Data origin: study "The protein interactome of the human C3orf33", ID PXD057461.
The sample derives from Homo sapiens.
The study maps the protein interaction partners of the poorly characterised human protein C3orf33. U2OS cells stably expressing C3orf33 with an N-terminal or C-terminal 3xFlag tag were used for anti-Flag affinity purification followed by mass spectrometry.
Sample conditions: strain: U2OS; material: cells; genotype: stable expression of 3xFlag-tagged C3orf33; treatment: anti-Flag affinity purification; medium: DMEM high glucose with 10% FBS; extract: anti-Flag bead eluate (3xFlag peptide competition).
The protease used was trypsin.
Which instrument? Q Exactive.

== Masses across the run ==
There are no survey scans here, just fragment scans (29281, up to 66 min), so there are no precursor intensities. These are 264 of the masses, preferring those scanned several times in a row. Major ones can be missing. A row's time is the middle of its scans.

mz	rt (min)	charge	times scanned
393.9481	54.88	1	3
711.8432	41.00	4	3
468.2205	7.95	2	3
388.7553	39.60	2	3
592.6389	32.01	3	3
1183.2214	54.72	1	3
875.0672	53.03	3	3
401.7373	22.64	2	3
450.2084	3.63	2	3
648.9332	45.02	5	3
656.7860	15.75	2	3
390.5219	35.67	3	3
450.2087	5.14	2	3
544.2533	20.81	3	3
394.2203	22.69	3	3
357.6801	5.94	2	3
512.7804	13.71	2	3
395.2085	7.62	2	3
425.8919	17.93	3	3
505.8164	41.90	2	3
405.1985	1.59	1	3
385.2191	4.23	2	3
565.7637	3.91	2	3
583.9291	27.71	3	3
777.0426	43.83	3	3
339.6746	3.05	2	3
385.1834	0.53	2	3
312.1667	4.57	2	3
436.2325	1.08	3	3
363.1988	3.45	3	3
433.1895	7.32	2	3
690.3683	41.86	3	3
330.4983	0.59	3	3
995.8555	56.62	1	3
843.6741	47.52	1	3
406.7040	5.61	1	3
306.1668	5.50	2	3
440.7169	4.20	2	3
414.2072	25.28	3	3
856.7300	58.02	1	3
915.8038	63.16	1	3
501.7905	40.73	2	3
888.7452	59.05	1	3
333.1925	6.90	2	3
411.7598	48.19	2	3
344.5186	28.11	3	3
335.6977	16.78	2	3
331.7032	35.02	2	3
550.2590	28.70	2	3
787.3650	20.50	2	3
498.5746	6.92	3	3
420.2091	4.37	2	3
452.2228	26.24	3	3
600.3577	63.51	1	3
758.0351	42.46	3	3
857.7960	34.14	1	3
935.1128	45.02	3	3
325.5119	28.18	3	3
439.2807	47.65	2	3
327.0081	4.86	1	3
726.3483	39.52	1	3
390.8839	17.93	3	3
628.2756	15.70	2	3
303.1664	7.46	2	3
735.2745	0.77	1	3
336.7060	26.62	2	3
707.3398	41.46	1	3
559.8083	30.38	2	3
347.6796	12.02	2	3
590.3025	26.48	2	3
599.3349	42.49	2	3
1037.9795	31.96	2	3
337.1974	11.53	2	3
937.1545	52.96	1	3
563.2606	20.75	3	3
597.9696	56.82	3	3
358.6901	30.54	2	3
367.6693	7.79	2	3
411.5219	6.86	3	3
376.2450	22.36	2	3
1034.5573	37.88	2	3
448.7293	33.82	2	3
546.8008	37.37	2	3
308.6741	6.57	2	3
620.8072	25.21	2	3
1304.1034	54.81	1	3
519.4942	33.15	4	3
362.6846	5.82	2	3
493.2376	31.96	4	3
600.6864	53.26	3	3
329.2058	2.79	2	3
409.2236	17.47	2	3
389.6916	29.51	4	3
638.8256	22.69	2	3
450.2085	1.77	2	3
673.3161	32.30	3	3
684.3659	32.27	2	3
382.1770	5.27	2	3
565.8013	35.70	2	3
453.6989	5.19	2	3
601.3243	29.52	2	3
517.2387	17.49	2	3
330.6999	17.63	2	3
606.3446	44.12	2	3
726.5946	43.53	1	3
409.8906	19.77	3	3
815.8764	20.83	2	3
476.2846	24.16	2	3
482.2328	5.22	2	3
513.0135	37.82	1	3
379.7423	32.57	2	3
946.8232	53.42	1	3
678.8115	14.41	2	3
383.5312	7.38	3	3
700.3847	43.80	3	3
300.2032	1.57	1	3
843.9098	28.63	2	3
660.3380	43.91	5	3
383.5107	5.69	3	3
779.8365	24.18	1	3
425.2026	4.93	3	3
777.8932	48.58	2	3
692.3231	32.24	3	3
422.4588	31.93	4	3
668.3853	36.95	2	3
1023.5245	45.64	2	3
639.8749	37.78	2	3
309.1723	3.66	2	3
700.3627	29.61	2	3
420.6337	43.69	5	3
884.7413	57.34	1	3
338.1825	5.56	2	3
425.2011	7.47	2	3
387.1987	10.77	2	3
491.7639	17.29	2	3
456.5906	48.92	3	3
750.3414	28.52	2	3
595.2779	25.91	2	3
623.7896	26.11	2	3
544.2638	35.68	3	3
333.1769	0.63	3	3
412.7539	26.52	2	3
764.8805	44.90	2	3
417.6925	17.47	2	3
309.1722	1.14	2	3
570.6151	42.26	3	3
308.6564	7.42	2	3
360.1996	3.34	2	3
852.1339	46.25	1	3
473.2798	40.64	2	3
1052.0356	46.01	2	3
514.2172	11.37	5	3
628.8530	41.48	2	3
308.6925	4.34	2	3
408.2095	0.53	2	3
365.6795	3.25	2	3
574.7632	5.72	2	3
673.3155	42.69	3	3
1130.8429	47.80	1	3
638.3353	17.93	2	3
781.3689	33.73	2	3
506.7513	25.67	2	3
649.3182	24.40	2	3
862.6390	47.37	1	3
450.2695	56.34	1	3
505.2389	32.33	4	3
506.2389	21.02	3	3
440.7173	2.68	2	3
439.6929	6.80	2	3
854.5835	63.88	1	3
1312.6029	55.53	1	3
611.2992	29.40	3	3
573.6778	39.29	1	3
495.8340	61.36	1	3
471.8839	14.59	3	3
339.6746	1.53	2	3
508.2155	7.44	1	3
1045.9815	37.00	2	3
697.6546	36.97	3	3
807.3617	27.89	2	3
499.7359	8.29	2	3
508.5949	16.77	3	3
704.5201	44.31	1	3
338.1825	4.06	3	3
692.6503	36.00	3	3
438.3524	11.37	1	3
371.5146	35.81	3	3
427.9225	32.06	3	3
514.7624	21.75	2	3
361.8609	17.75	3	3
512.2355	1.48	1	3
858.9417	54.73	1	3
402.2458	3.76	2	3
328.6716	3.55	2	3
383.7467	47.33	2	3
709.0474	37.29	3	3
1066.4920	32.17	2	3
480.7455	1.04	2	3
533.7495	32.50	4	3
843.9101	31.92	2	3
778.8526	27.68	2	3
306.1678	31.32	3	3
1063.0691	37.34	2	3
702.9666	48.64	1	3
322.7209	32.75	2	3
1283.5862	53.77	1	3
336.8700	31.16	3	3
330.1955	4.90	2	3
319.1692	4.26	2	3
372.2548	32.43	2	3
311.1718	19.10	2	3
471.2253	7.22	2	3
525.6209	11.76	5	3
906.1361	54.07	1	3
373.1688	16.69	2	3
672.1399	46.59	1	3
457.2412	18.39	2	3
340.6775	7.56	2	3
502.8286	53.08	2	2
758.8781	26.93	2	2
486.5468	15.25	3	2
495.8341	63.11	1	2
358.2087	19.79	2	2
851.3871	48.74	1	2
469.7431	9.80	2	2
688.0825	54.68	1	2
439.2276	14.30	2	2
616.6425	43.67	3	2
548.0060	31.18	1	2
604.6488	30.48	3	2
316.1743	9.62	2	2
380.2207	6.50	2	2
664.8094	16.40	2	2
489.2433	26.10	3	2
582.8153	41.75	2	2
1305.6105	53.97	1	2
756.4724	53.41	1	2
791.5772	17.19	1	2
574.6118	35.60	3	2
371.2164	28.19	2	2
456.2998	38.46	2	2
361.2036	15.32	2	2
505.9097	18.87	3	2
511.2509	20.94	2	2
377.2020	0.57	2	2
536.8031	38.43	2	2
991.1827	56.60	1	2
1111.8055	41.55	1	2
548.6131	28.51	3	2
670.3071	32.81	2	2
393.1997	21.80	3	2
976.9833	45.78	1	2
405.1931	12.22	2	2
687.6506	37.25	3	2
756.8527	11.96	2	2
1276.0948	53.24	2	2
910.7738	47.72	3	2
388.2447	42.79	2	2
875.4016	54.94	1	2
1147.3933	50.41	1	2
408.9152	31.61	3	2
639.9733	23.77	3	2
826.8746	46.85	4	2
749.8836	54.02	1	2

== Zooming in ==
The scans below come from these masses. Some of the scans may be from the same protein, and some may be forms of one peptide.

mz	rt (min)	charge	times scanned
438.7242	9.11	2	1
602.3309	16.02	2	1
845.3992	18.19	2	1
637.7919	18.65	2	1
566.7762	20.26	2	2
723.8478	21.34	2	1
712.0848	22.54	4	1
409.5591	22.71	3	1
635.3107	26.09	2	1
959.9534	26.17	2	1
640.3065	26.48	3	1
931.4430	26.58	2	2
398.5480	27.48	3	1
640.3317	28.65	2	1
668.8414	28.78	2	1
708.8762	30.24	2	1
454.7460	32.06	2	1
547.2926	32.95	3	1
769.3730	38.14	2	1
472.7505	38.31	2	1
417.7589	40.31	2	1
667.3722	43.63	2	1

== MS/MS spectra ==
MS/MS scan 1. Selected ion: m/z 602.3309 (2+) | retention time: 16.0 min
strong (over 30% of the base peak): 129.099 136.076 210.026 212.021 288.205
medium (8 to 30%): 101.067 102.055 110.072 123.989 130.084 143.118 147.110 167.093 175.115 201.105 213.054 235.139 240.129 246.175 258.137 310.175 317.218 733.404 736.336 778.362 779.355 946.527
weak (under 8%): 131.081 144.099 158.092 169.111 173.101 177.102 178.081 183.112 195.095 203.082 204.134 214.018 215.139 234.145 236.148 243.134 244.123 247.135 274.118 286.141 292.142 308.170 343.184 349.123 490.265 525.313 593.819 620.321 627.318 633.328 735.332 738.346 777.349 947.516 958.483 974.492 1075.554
Possible peptides: {"KENVLSSEAVK": "fairly confident, 90%"}
Protein: Very large A-kinase anchor protein (CRYBG3, Q68DQ2)
Peak annotations: 102.055 [Imm-E] | 130.084 [y1-NH3] | 147.110 [y1] | 240.129 [b2-H2O] | 246.175 [y2] | 317.218 [y3] | 593.819 [p-NH3++] | 620.321 [y6] | 733.404 [y7] | 946.527 [y9] | 958.483 [b9] | 1075.554 [y10]

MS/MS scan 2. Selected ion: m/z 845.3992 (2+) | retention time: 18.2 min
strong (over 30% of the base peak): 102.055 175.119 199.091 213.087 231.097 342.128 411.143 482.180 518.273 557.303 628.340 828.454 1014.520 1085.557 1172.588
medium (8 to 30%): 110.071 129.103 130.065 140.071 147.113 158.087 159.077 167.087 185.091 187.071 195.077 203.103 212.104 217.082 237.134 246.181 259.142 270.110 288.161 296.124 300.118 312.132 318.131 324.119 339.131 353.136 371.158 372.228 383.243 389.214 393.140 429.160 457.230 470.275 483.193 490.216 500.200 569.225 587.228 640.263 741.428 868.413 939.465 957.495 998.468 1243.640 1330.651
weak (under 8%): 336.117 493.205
Possible peptides: {"ETESASAGESIASSHVK": "confident, 99%"}
Protein: Very large A-kinase anchor protein (CRYBG3, Q68DQ2)
Peak annotations: 102.055 [a1] | 110.071 [Imm-H] | 129.103 [y1-H2O] | 147.113 [y1] | 159.077 [internal SA] | 187.071 [internal GE] | 203.103 [a2] | 213.087 [b2-H2O] | 217.082 [internal ES] | 231.097 [b2] | 237.134 [internal HV] | 246.181 [y2] | 300.118 [internal TES-H2O] | 312.132 [internal SSH] | 318.131 [internal TES] | 342.128 [b3-H2O] | 383.243 [y3] | 429.160 [b4-H2O] | 470.275 [y4] | 500.200 [b5-H2O] | 557.303 [y5] | 587.228 [b6-H2O] | 628.340 [y6] | 741.428 [y7] | 828.454 [y8] | 957.495 [y9] | 1014.520 [y10] | 1085.557 [y11] | 1172.588 [y12] | 1243.640 [y13] | 1330.651 [y14]

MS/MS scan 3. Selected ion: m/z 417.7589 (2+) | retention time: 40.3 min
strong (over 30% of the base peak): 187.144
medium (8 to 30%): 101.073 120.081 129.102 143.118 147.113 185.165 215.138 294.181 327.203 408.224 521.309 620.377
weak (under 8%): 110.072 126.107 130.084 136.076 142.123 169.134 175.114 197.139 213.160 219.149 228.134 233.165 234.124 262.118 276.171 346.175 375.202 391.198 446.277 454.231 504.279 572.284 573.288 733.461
Possible peptides: {"TLVLNFK": "confident, 99%"}
Protein: Very large A-kinase anchor protein (CRYBG3, Q68DQ2)
Peak annotations: 120.081 [Imm-F] | 129.102 [y1-H2O] | 147.113 [y1] | 185.165 [internal LV-CO] | 187.144 [a2] | 213.160 [internal LV] | 215.138 [b2] | 228.134 [internal LN] | 234.124 [internal NF-CO] | 262.118 [internal NF] | 276.171 [y2-H2O] | 294.181 [y2] | 327.203 [internal VLN] | 375.202 [internal LNF] | 391.198 [y3-NH3] | 408.224 [y3] | 504.279 [y4-NH3] | 521.309 [y4] | 620.377 [y5] | 733.461 [y6]

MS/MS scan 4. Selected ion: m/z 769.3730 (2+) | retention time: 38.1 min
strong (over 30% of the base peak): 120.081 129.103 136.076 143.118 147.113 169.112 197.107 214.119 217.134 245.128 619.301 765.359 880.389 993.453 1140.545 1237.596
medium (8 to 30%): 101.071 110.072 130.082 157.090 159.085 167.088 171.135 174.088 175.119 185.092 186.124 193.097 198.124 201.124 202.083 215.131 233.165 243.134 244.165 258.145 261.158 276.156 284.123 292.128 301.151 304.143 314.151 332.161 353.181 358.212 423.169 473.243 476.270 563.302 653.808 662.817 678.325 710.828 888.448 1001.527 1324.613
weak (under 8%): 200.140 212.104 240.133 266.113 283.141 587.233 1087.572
Possible peptides: {"VNSPFLDSDSSLEK": "confident, 99%"}
Protein: Very large A-kinase anchor protein (CRYBG3, Q68DQ2)
Peak annotations: 120.081 [Imm-F] | 129.103 [y1-H2O] | 147.113 [y1] | 174.088 [internal NS-CO] | 185.092 [internal SP] | 186.124 [a2] | 201.124 [internal SL] | 202.083 [internal NS] | 214.119 [b2] | 217.134 [internal PF-CO] | 233.165 [internal FL-CO] | 243.134 [internal LE] | 245.128 [internal PF] | 258.145 [y2-H2O] | 261.158 [internal FL] | 276.156 [y2] | 283.141 [b3-H2O] | 284.123 [b3-NH3] | 301.151 [b3] | 314.151 [internal SPF-H2O] | 332.161 [internal SPF] | 358.212 [internal PFL] | 476.270 [y4] | 563.302 [y5] | 619.301 [y11++] | 653.808 [y12-H2O++] | 662.817 [y12++] | 678.325 [y6] | 710.828 [y13-H2O++] | 765.359 [y7] | 880.389 [y8] | 1140.545 [y10] | 1237.596 [y11] | 1324.613 [y12]

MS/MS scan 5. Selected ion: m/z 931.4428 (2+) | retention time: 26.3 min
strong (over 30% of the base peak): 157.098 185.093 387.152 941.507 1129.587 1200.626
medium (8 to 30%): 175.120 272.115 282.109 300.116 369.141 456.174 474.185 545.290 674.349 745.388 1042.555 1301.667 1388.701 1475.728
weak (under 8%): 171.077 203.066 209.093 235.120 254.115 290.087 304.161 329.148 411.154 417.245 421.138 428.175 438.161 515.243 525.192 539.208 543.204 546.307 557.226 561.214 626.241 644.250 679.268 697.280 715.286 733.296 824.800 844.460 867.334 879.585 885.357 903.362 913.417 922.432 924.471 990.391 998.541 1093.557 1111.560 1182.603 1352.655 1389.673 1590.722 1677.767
Possible peptides: {"SPSDSSTASTPVAEQIER": "confident, 99%"}
Protein: Drebrin (DBN1, Q16643)
Peak annotations: 157.098 [a2] | 175.120 [y1] | 185.093 [b2] | 203.066 [internal SD] | 254.115 [b3-H2O] | 304.161 [y2] | 329.148 [internal AEQ] | 369.141 [b4-H2O] | 387.152 [b4] | 417.245 [y3] | 456.174 [b5-H2O] | 474.185 [b5] | 543.204 [b6-H2O] | 561.214 [b6] | 644.250 [b7-H2O] | 674.349 [y5] | 715.286 [b8-H2O] | 733.296 [b8] | 745.388 [y6] | 844.460 [y7] | 903.362 [b10-H2O] | 922.432 [p-H2O++] | 924.471 [y8-NH3] | 941.507 [y8] | 1042.555 [y9] | 1111.560 [y10-H2O] | 1129.587 [y10] | 1182.603 [y11-H2O] | 1200.626 [y11] | 1301.667 [y12] | 1388.701 [y13] | 1475.728 [y14]

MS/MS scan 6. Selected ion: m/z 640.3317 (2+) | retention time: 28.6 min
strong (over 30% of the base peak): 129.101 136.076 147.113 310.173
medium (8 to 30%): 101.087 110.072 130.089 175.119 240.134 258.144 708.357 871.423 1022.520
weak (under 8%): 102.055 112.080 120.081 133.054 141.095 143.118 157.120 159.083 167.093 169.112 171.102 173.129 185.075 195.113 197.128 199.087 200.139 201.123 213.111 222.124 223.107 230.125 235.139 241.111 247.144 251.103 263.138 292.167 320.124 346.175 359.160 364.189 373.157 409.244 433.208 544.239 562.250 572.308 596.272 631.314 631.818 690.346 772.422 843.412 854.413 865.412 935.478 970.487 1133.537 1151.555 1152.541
Possible peptides: {"KESYSIYVYK": "confident, 99%"}
Protein: Histone H2B type 1-J (H2BC11, P06899) (or a close relative)
Peak annotations: 102.055 [Imm-E] | 129.101 [y1-H2O] | 136.076 [Imm-Y] | 147.113 [y1] | 173.129 [internal SI-CO] | 201.123 [internal SI] | 223.107 [internal SY-CO] | 240.134 [b2-H2O] | 251.103 [internal SY] | 258.144 [b2] | 263.138 [internal YV] | 292.167 [y2-H2O] | 310.173 [y2] | 346.175 [internal YSI-H2O] | 364.189 [internal YSI] | 409.244 [y3] | 572.308 [y4] | 631.818 [p-NH3++] | 690.346 [b6-H2O] | 708.357 [b6] | 772.422 [y6] | 871.423 [b7] | 935.478 [y7] | 970.487 [b8] | 1022.520 [y8] | 1151.555 [y9]

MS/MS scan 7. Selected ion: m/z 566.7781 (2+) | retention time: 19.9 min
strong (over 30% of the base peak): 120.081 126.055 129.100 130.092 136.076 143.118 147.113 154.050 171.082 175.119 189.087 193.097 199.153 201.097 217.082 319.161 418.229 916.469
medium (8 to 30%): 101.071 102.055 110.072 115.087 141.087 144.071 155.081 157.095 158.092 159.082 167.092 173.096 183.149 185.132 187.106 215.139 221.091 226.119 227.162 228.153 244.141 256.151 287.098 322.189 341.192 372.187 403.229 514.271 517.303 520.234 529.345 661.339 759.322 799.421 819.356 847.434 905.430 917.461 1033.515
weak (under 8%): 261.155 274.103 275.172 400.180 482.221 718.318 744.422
Possible peptides: {"SEGDNIVVGDK": "confident, 99%"}
Protein: Inositol 1,4,5-trisphosphate-gated calcium channel ITPR2 (ITPR2, Q14571)
Peak annotations: 102.055 [Imm-E] | 147.113 [y1] | 189.087 [a2] | 217.082 [b2] | 274.103 [b3] | 287.098 [internal GDN] | 319.161 [y3] | 400.180 [internal GDNI] | 418.229 [y4] | 517.303 [y5] | 744.422 [y7] | 916.469 [y9]

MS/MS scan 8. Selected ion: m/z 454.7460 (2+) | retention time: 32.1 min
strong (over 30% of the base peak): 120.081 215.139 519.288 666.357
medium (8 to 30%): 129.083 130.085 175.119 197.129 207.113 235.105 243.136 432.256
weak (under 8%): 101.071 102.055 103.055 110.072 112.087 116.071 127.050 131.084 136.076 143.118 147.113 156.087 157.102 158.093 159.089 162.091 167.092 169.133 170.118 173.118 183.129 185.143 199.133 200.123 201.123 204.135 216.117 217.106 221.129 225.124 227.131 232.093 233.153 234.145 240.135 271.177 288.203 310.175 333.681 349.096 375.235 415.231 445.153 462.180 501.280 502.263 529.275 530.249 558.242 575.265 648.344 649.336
Possible peptides: {"EIFSGSLR": "confident, 99%"}
Protein: Very large A-kinase anchor protein (CRYBG3, Q68DQ2)
Peak annotations: 102.055 [a1] | 112.087 [Imm-R-NH3] | 120.081 [Imm-F] | 158.093 [y1-NH3] | 175.119 [y1] | 201.123 [internal SL] | 215.139 [a2] | 225.124 [b2-H2O] | 232.093 [internal SGS] | 243.136 [b2] | 271.177 [y2-NH3] | 288.203 [y2] | 333.681 [y6++] | 375.235 [y3] | 415.231 [y4-NH3] | 432.256 [y4] | 501.280 [y5-H2O] | 502.263 [y5-NH3] | 519.288 [y5] | 648.344 [y6-H2O] | 649.336 [y6-NH3] | 666.357 [y6]

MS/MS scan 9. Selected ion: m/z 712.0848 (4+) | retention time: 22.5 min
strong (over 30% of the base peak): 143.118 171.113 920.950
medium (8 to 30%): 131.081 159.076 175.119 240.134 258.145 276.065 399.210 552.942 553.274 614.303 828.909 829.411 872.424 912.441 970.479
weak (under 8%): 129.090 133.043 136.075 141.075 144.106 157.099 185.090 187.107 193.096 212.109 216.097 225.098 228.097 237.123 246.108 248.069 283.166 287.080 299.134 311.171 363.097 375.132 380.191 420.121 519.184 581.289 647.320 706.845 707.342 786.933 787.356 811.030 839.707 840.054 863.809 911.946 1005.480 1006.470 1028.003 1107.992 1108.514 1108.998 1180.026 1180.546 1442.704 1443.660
Possible peptides: {"VASASAGSC(cam)DVPSPFNHRPGSHLDSHR": "confident, 99%"}
Protein: Drebrin (DBN1, Q16643)
Peak annotations: 131.081 [internal AS-CO] | 133.043 [Imm-C(cam)] | 143.118 [a2] | 159.076 [internal AS] | 171.113 [b2] | 175.119 [y1] | 185.090 [internal PS] | 216.097 [internal SAG] | 225.098 [internal SH] | 228.097 [internal SAS-H2O] | 240.134 [b3-H2O] | 246.108 [internal SAS] | 248.069 [internal SC(cam)] | 258.145 [b3] | 276.065 [internal C(cam)D] | 311.171 [b4-H2O] | 363.097 [internal SC(cam)D] | 375.132 [internal C(cam)DV] | 399.210 [y3] | 420.121 [internal GSC(cam)D] | 552.942 [y14+++] | 553.274 [y14+++ isotope] | 581.289 [y10++] | 614.303 [y16+++] | 647.320 [y17+++] | 706.845 [y12++] | 707.342 [y12++ isotope] | 828.909 [y14++] | 829.411 [y14++ isotope] | 839.707 [y23+++] | 872.424 [y15++] | 911.946 [y16-H2O++] | 912.441 [y16-NH3++] | 920.950 [y16++] | 970.479 [y17++] | 1005.480 [y9] | 1028.003 [y18++] | 1180.026 [y21++]

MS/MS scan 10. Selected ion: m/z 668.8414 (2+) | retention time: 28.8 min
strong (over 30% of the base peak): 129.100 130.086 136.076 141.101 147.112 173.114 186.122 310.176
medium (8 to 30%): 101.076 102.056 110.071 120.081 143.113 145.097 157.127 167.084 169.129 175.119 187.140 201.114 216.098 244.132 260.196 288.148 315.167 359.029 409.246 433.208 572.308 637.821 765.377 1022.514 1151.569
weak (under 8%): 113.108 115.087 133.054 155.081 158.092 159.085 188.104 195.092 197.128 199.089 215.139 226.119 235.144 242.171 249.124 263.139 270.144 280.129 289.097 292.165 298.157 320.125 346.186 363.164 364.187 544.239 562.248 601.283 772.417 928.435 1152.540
Compared with scan 6, the neutral mass is about 57.02 Da heavier. Shared peaks include that scan's y1, y2, y3, y4, y6, y8 and y9. Moved by the same mass: scan 6's b2 to 315.167, b6 to 765.377, b7 to 928.435.
Possible peptides: {"(cam)-KESYSIYVYK": "tentative, 55%", "K(cam)ESYSIYVYK": "doubtful, 35%"}
Same sequence; the site is what is uncertain.
Protein: Histone H2B type 1-J (H2BC11, P06899) (or a close relative)
Peak annotations (best match): 102.056 [Imm-E] | 130.086 [y1-NH3] | 136.076 [Imm-Y] | 147.112 [y1] | 186.122 [b1] | 292.165 [y2-H2O] | 310.176 [y2] | 315.167 [b2] | 364.187 [internal YSI] | 409.246 [y3] | 572.308 [y4] | 765.377 [b6] | 772.417 [y6] | 928.435 [b7] | 1022.514 [y8] | 1151.569 [y9]

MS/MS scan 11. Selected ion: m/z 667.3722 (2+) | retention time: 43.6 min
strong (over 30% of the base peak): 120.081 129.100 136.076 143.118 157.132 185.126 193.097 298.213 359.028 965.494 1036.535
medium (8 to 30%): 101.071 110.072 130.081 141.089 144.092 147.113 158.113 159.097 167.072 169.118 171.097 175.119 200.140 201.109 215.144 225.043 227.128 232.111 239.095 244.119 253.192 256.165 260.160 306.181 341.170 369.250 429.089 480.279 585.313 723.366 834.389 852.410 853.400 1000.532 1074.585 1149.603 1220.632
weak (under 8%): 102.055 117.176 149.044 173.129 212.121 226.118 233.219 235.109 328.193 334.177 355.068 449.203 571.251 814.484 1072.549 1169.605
Possible peptides: {"LALALENEGYIK": "confident, 99%"}
Protein: Serine/threonine-protein phosphatase 4 regulatory subunit 3A (PPP4R3A, Q6IN85) (or a close relative)
Peak annotations: 102.055 [Imm-E] | 136.076 [Imm-Y] | 147.113 [y1] | 157.132 [a2] | 185.126 [b2] | 256.165 [internal ALA] | 298.213 [b3] | 334.177 [internal GYI] | 369.250 [b4] | 480.279 [y4] | 723.366 [y6] | 852.410 [y7] | 965.494 [y8] | 1036.535 [y9]

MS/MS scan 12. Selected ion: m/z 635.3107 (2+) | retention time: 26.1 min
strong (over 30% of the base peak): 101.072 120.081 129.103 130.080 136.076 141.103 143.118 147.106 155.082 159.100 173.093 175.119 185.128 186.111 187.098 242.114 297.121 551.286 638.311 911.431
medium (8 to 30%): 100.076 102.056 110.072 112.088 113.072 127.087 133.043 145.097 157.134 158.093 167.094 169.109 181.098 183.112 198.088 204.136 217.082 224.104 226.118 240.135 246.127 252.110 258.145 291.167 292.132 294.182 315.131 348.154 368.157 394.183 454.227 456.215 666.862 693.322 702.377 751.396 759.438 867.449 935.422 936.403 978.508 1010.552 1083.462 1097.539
Possible peptides: {"ATSVC(cam)ISPYSGK": "confident, 99%"}
Protein: Very large A-kinase anchor protein (CRYBG3, Q68DQ2)
Peak annotations: 129.103 [y1-H2O] | 133.043 [Imm-C(cam)] | 136.076 [Imm-Y] | 145.097 [a2] | 155.082 [b2-H2O] | 173.093 [b2] | 204.136 [y2] | 242.114 [b3-H2O] | 291.167 [y3] | 348.154 [internal SPY] | 454.227 [y4] | 456.215 [y8++] | 551.286 [y5] | 638.311 [y6] | 751.396 [y7] | 911.431 [y8] | 1097.539 [y10]

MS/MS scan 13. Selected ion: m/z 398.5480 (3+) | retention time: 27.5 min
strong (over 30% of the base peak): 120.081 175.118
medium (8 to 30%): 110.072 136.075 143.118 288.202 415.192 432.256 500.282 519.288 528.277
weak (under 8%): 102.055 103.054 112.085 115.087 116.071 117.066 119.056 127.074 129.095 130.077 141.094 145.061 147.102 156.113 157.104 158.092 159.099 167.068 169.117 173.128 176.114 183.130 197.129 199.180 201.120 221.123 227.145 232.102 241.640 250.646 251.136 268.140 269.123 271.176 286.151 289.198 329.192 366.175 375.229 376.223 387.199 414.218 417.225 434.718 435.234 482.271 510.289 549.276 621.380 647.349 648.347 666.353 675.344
Compared with scan 8, this peptide measures about 285.14 Da heavier. Recurring here: scan 8's y1, y2, y3, y4, y5 and y6. Shifted by that mass: scan 8's b2 to 528.277 (b4 here).
Possible peptides: {"EREIFSGSLR": "confident, 99%"}
Protein: Very large A-kinase anchor protein (CRYBG3, Q68DQ2)
Peak annotations: 102.055 [a1] | 112.085 [Imm-R-NH3] | 117.066 [internal SG-CO] | 120.081 [Imm-F] | 145.061 [internal SG] | 158.092 [y1-NH3] | 175.118 [y1] | 268.140 [b2-H2O] | 269.123 [b2-NH3] | 271.176 [y2-NH3] | 286.151 [b2] | 288.202 [y2] | 375.229 [y3] | 387.199 [a3] | 415.192 [b3] | 432.256 [y4] | 500.282 [a4] | 519.288 [y5] | 528.277 [b4] | 647.349 [a5] | 648.347 [y6-H2O] | 666.353 [y6] | 675.344 [b5]

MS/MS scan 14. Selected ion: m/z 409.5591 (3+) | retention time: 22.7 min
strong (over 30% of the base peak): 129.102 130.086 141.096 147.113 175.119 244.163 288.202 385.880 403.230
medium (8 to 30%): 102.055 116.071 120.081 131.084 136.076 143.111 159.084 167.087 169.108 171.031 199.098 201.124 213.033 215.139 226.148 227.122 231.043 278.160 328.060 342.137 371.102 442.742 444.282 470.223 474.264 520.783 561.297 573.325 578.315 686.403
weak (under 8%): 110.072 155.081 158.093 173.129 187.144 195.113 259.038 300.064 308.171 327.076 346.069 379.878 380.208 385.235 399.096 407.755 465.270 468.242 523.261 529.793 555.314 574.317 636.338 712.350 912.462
Possible peptides: {"APEDKIESLPK": "confident, 99%"}
Protein: Very large A-kinase anchor protein (CRYBG3, Q68DQ2)
Peak annotations: 102.055 [Imm-E] | 129.102 [y1-H2O] | 130.086 [y1-NH3] | 147.113 [y1] | 244.163 [y2] | 278.160 [y5-H2O++] | 385.880 [y10+++] | 407.755 [y7++] | 444.282 [y4] | 465.270 [y8++] | 470.223 [internal PEDK] | 520.783 [y9-H2O++] | 529.793 [y9++] | 555.314 [y5-H2O] | 573.325 [y5] | 578.315 [y10++] | 636.338 [b6-H2O] | 686.403 [y6] | 712.350 [internal PEDKIE]

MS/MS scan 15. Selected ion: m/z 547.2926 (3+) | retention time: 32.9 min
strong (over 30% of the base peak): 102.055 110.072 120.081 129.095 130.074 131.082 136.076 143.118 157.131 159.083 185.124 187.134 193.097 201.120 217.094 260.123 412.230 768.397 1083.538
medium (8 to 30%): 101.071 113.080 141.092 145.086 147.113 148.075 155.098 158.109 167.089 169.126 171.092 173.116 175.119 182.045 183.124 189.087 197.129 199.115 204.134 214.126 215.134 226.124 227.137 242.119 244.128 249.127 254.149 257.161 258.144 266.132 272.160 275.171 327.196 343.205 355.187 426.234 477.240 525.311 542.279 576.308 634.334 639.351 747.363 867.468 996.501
Possible peptides: {"TGTIALSEVENIHQK": "confident, 99%"}
Protein: Very large A-kinase anchor protein (CRYBG3, Q68DQ2)
Peak annotations: 101.071 [Imm-Q] | 102.055 [Imm-E] | 110.072 [Imm-H] | 131.082 [a2] | 147.113 [y1] | 254.149 [internal GTI-H2O] | 257.161 [y2-H2O] | 258.144 [y2-NH3] | 260.123 [b3] | 272.160 [internal GTI] | 275.171 [y2] | 412.230 [y3] | 426.234 [b5-H2O] | 525.311 [y4] | 542.279 [y9++] | 634.334 [y11++] | 639.351 [y5] | 768.397 [y6] | 867.468 [y7] | 996.501 [y8] | 1083.538 [y9]

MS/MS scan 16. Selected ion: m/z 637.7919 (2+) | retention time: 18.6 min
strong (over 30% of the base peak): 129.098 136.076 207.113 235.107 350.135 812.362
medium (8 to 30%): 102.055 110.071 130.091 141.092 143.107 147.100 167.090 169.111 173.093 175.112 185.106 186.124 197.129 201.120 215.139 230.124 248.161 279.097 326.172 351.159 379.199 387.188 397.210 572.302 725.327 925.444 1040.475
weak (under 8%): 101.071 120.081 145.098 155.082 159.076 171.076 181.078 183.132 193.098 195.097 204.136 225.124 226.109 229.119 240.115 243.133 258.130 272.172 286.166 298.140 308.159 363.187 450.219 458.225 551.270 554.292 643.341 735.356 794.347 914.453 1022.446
Possible peptides: {"AYDLSSSTSDTK": "confident, 99%"}
Protein: Very large A-kinase anchor protein (CRYBG3, Q68DQ2)
Peak annotations: 136.076 [Imm-Y] | 207.113 [a2] | 229.119 [internal DL] | 235.107 [b2] | 248.161 [y2] | 279.097 [internal YD] | 350.135 [b3] | 363.187 [y3] | 450.219 [y4] | 551.270 [y5] | 725.327 [y7] | 794.347 [y8-H2O] | 812.362 [y8] | 925.444 [y9] | 1040.475 [y10]

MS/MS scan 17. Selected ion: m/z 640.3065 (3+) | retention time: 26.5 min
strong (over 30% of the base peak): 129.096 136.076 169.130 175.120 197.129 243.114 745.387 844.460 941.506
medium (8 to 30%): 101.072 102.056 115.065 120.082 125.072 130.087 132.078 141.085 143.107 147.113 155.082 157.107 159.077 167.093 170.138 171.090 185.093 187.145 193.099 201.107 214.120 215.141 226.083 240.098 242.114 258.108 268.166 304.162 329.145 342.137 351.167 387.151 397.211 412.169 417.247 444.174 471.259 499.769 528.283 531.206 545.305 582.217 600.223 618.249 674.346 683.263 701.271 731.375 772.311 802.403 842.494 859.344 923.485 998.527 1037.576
Against scan 5, the neutral mass is about 57.03 Da heavier. Shared peaks include that scan's y1, y2, y3, y5, y6, y7 and y8. Shifted by that mass: scan 5's b2 to 242.114, b4 to 444.174, b5 to 531.206.
Possible peptides: {"(cam)-SPSDSSTASTPVAEQIER": "leaning, 70%"}
Protein: Drebrin (DBN1, Q16643), if the peptide is right
Peak annotations: 101.072 [Imm-Q] | 102.056 [Imm-E] | 175.120 [y1] | 214.120 [a2] | 242.114 [b2] | 268.166 [internal PVA] | 304.162 [y2] | 329.145 [b3] | 387.151 [internal PSDS] | 397.211 [internal PVAE] | 417.247 [y3] | 444.174 [b4] | 471.259 [y8++] | 528.283 [y4-NH3] | 531.206 [b5] | 545.305 [y4] | 600.223 [b6-H2O] | 674.346 [y5] | 701.271 [b7-H2O] | 745.387 [y6] | 772.311 [b8-H2O] | 844.460 [y7] | 859.344 [b9-H2O] | 941.506 [y8]

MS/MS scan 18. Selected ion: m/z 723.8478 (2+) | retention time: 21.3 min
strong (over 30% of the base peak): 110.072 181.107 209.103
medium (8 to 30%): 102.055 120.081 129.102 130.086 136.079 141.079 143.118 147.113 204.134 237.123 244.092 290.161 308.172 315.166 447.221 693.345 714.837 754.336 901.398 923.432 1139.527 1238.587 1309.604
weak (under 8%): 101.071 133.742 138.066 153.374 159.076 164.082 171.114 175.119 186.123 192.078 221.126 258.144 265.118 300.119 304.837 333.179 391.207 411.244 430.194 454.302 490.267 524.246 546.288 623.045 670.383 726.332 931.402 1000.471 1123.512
Possible peptides: {"HAVTDTEFVNEGK": "confident, 99%"}
Protein: Very large A-kinase anchor protein (CRYBG3, Q68DQ2)
Peak annotations: 102.055 [Imm-E] | 110.072 [Imm-H] | 120.081 [Imm-F] | 129.102 [y1-H2O] | 130.086 [y1-NH3] | 143.118 [internal AV-CO] | 147.113 [y1] | 171.114 [internal AV] | 181.107 [a2] | 186.123 [y2-H2O] | 204.134 [y2] | 209.103 [b2] | 244.092 [internal NE] | 290.161 [b3-H2O] | 308.172 [b3] | 315.166 [y3-H2O] | 333.179 [y3] | 391.207 [b4-H2O] | 430.194 [y4-NH3] | 447.221 [y4] | 524.246 [b5] | 546.288 [y5] | 714.837 [p-H2O++] | 754.336 [b7] | 901.398 [b8] | 1000.471 [b9] | 1139.527 [y10] | 1238.587 [y11]

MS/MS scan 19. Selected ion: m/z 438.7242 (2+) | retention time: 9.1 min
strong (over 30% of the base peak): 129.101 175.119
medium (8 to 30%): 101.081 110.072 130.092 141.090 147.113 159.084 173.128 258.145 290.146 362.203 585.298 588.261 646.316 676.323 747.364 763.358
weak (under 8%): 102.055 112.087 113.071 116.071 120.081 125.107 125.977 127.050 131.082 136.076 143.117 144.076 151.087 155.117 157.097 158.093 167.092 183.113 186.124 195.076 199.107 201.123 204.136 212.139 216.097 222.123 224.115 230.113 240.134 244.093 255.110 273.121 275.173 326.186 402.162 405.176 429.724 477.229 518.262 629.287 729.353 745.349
Possible peptides: {"LSAQDSQK": "confident, 99%"}
Protein: Very large A-kinase anchor protein (CRYBG3, Q68DQ2)
Peak annotations: 129.101 [y1-H2O] | 147.113 [y1] | 173.128 [a2] | 183.113 [b2-H2O] | 201.123 [b2] | 230.113 [y4-H2O++] | 258.145 [y2-NH3] | 275.173 [y2] | 362.203 [y3] | 402.162 [internal SAQD] | 429.724 [p-H2O++] | 477.229 [y4] | 588.261 [y5-NH3] | 676.323 [y6] | 745.349 [y7-H2O] | 763.358 [y7]

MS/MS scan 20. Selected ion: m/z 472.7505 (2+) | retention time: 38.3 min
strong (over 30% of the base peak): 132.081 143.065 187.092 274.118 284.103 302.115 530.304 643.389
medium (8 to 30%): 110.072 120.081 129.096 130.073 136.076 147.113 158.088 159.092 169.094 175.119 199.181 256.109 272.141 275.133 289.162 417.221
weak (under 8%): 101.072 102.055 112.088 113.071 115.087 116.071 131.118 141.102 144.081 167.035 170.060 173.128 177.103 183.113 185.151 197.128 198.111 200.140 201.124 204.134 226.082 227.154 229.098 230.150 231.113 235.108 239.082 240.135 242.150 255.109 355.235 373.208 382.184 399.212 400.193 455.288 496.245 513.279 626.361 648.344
Possible peptides: {"DWILQNR": "confident, 99%"}
Protein: Very large A-kinase anchor protein (CRYBG3, Q68DQ2)
Peak annotations: 101.072 [Imm-Q] | 112.088 [Imm-R-NH3] | 159.092 [Imm-W] | 175.119 [y1] | 242.150 [internal LQ] | 274.118 [a2] | 284.103 [b2-H2O] | 289.162 [y2] | 302.115 [b2] | 355.235 [internal ILQ] | 399.212 [y3-H2O] | 400.193 [y3-NH3] | 417.221 [y3] | 513.279 [y4-NH3] | 530.304 [y4] | 626.361 [y5-NH3] | 643.389 [y5]

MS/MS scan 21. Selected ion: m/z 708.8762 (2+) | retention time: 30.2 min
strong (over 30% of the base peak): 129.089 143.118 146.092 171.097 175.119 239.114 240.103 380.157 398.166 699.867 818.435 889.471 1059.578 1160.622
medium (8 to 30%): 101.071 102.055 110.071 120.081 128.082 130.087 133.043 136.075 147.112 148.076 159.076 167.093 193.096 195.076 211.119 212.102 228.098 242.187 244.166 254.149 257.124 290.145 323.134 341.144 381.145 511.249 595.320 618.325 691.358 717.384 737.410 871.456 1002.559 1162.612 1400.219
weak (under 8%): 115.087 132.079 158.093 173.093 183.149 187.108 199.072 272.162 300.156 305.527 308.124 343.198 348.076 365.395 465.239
Possible peptides: {"QQTGLATVNTLDR": "confident, 99%"}
Protein: Very large A-kinase anchor protein (CRYBG3, Q68DQ2)
Peak annotations: 101.071 [a1] | 158.093 [y1-NH3] | 159.076 [internal TG] | 173.093 [internal AT] | 175.119 [y1] | 239.114 [b2-H2O] | 254.149 [internal TGL-H2O] | 257.124 [b2] | 272.162 [internal TGL] | 290.145 [y2] | 341.144 [b3-NH3] | 343.198 [internal TGLA] | 398.166 [b4-NH3] | 511.249 [b5-NH3] | 618.325 [y5] | 699.867 [p-H2O++] | 717.384 [y6] | 818.435 [y7] | 871.456 [y8-H2O] | 889.471 [y8] | 1002.559 [y9] | 1059.578 [y10] | 1160.622 [y11]

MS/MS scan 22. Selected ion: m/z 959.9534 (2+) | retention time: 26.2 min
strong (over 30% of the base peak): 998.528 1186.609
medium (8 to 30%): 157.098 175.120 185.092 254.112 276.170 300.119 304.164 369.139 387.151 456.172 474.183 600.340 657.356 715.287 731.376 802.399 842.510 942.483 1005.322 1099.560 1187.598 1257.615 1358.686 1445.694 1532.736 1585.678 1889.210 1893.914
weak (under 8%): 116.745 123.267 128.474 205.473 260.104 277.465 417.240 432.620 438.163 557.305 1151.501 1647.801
Compared with scan 5, the neutral mass is about 57.02 Da heavier. Recurring here: that scan's b2, b4, b5, y1, y2 and y3. Moved by the same mass: scan 5's y5 to 731.376, y6 to 802.399, y8 to 998.528, y9 to 1099.560, y10 to 1186.609.
Possible peptides: {"SPSDSSTASTPVAE(cam)QIER": "leaning, 70%"}
Protein: Drebrin (DBN1, Q16643), if the peptide is right
Peak annotations: 157.098 [a2] | 175.120 [y1] | 185.092 [b2] | 254.112 [b3-H2O] | 300.119 [internal PSD] | 304.164 [y2] | 369.139 [b4-H2O] | 387.151 [b4] | 417.240 [y3] | 456.172 [b5-H2O] | 474.183 [b5] | 715.287 [b8-H2O] | 731.376 [y5] | 802.399 [y6] | 998.528 [y8] | 1099.560 [y9] | 1186.609 [y10] | 1358.686 [y12] | 1445.694 [y13] | 1532.736 [y14] | 1647.801 [y15]

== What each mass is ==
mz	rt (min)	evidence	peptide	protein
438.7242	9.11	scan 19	LSAQDSQK	CRYBG3
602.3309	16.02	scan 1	KENVLSSEAVK	CRYBG3
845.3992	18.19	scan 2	ETESASAGESIASSHVK	CRYBG3
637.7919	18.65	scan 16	AYDLSSSTSDTK	CRYBG3
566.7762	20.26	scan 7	SEGDNIVVGDK	ITPR2
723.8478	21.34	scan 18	HAVTDTEFVNEGK	CRYBG3
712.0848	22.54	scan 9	VASASAGSC(cam)DVPSPFNHRPGSHLDSHR	DBN1
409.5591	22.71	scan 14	APEDKIESLPK	CRYBG3
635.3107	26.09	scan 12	ATSVC(cam)ISPYSGK	CRYBG3
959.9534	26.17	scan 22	SPSDSSTASTPVAE(cam)QIER (uncertain)	DBN1, if the peptide is right
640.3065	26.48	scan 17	(cam)-SPSDSSTASTPVAEQIER (uncertain)	DBN1, if the peptide is right
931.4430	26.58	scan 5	SPSDSSTASTPVAEQIER	DBN1
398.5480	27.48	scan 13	EREIFSGSLR	CRYBG3
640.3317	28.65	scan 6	KESYSIYVYK	H2BC11 (or a close relative)
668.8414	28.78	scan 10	(cam)-KESYSIYVYK (site uncertain)	H2BC11 (or a close relative)
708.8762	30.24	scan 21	QQTGLATVNTLDR	CRYBG3
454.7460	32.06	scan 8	EIFSGSLR	CRYBG3
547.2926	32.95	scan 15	TGTIALSEVENIHQK	CRYBG3
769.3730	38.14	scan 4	VNSPFLDSDSSLEK	CRYBG3
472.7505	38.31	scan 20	DWILQNR	CRYBG3
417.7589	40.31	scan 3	TLVLNFK	CRYBG3
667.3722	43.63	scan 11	LALALENEGYIK	PPP4R3A (or a close relative)

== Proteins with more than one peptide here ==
- Scans 1, 2, 3, 4, 8, 12, 13, 14, 15, 16, 18, 19, 20 and 21: 14 peptides of Very large A-kinase anchor protein (CRYBG3, Q68DQ2). These scans cover residues 62-72, 98-109, 170-179, 244-256, 499-511, 513-520, 530-557, 1005-1018, 1471-1477, 1682-1696, 2361-2367 and 2862-2873 of its 2970 residues.
- Scans 5 and 9: 2 peptides of Drebrin (DBN1, Q16643). These scans cover residues 300-326 and 337-354 of its 649 residues. Scans 17 and 22 may belong here too.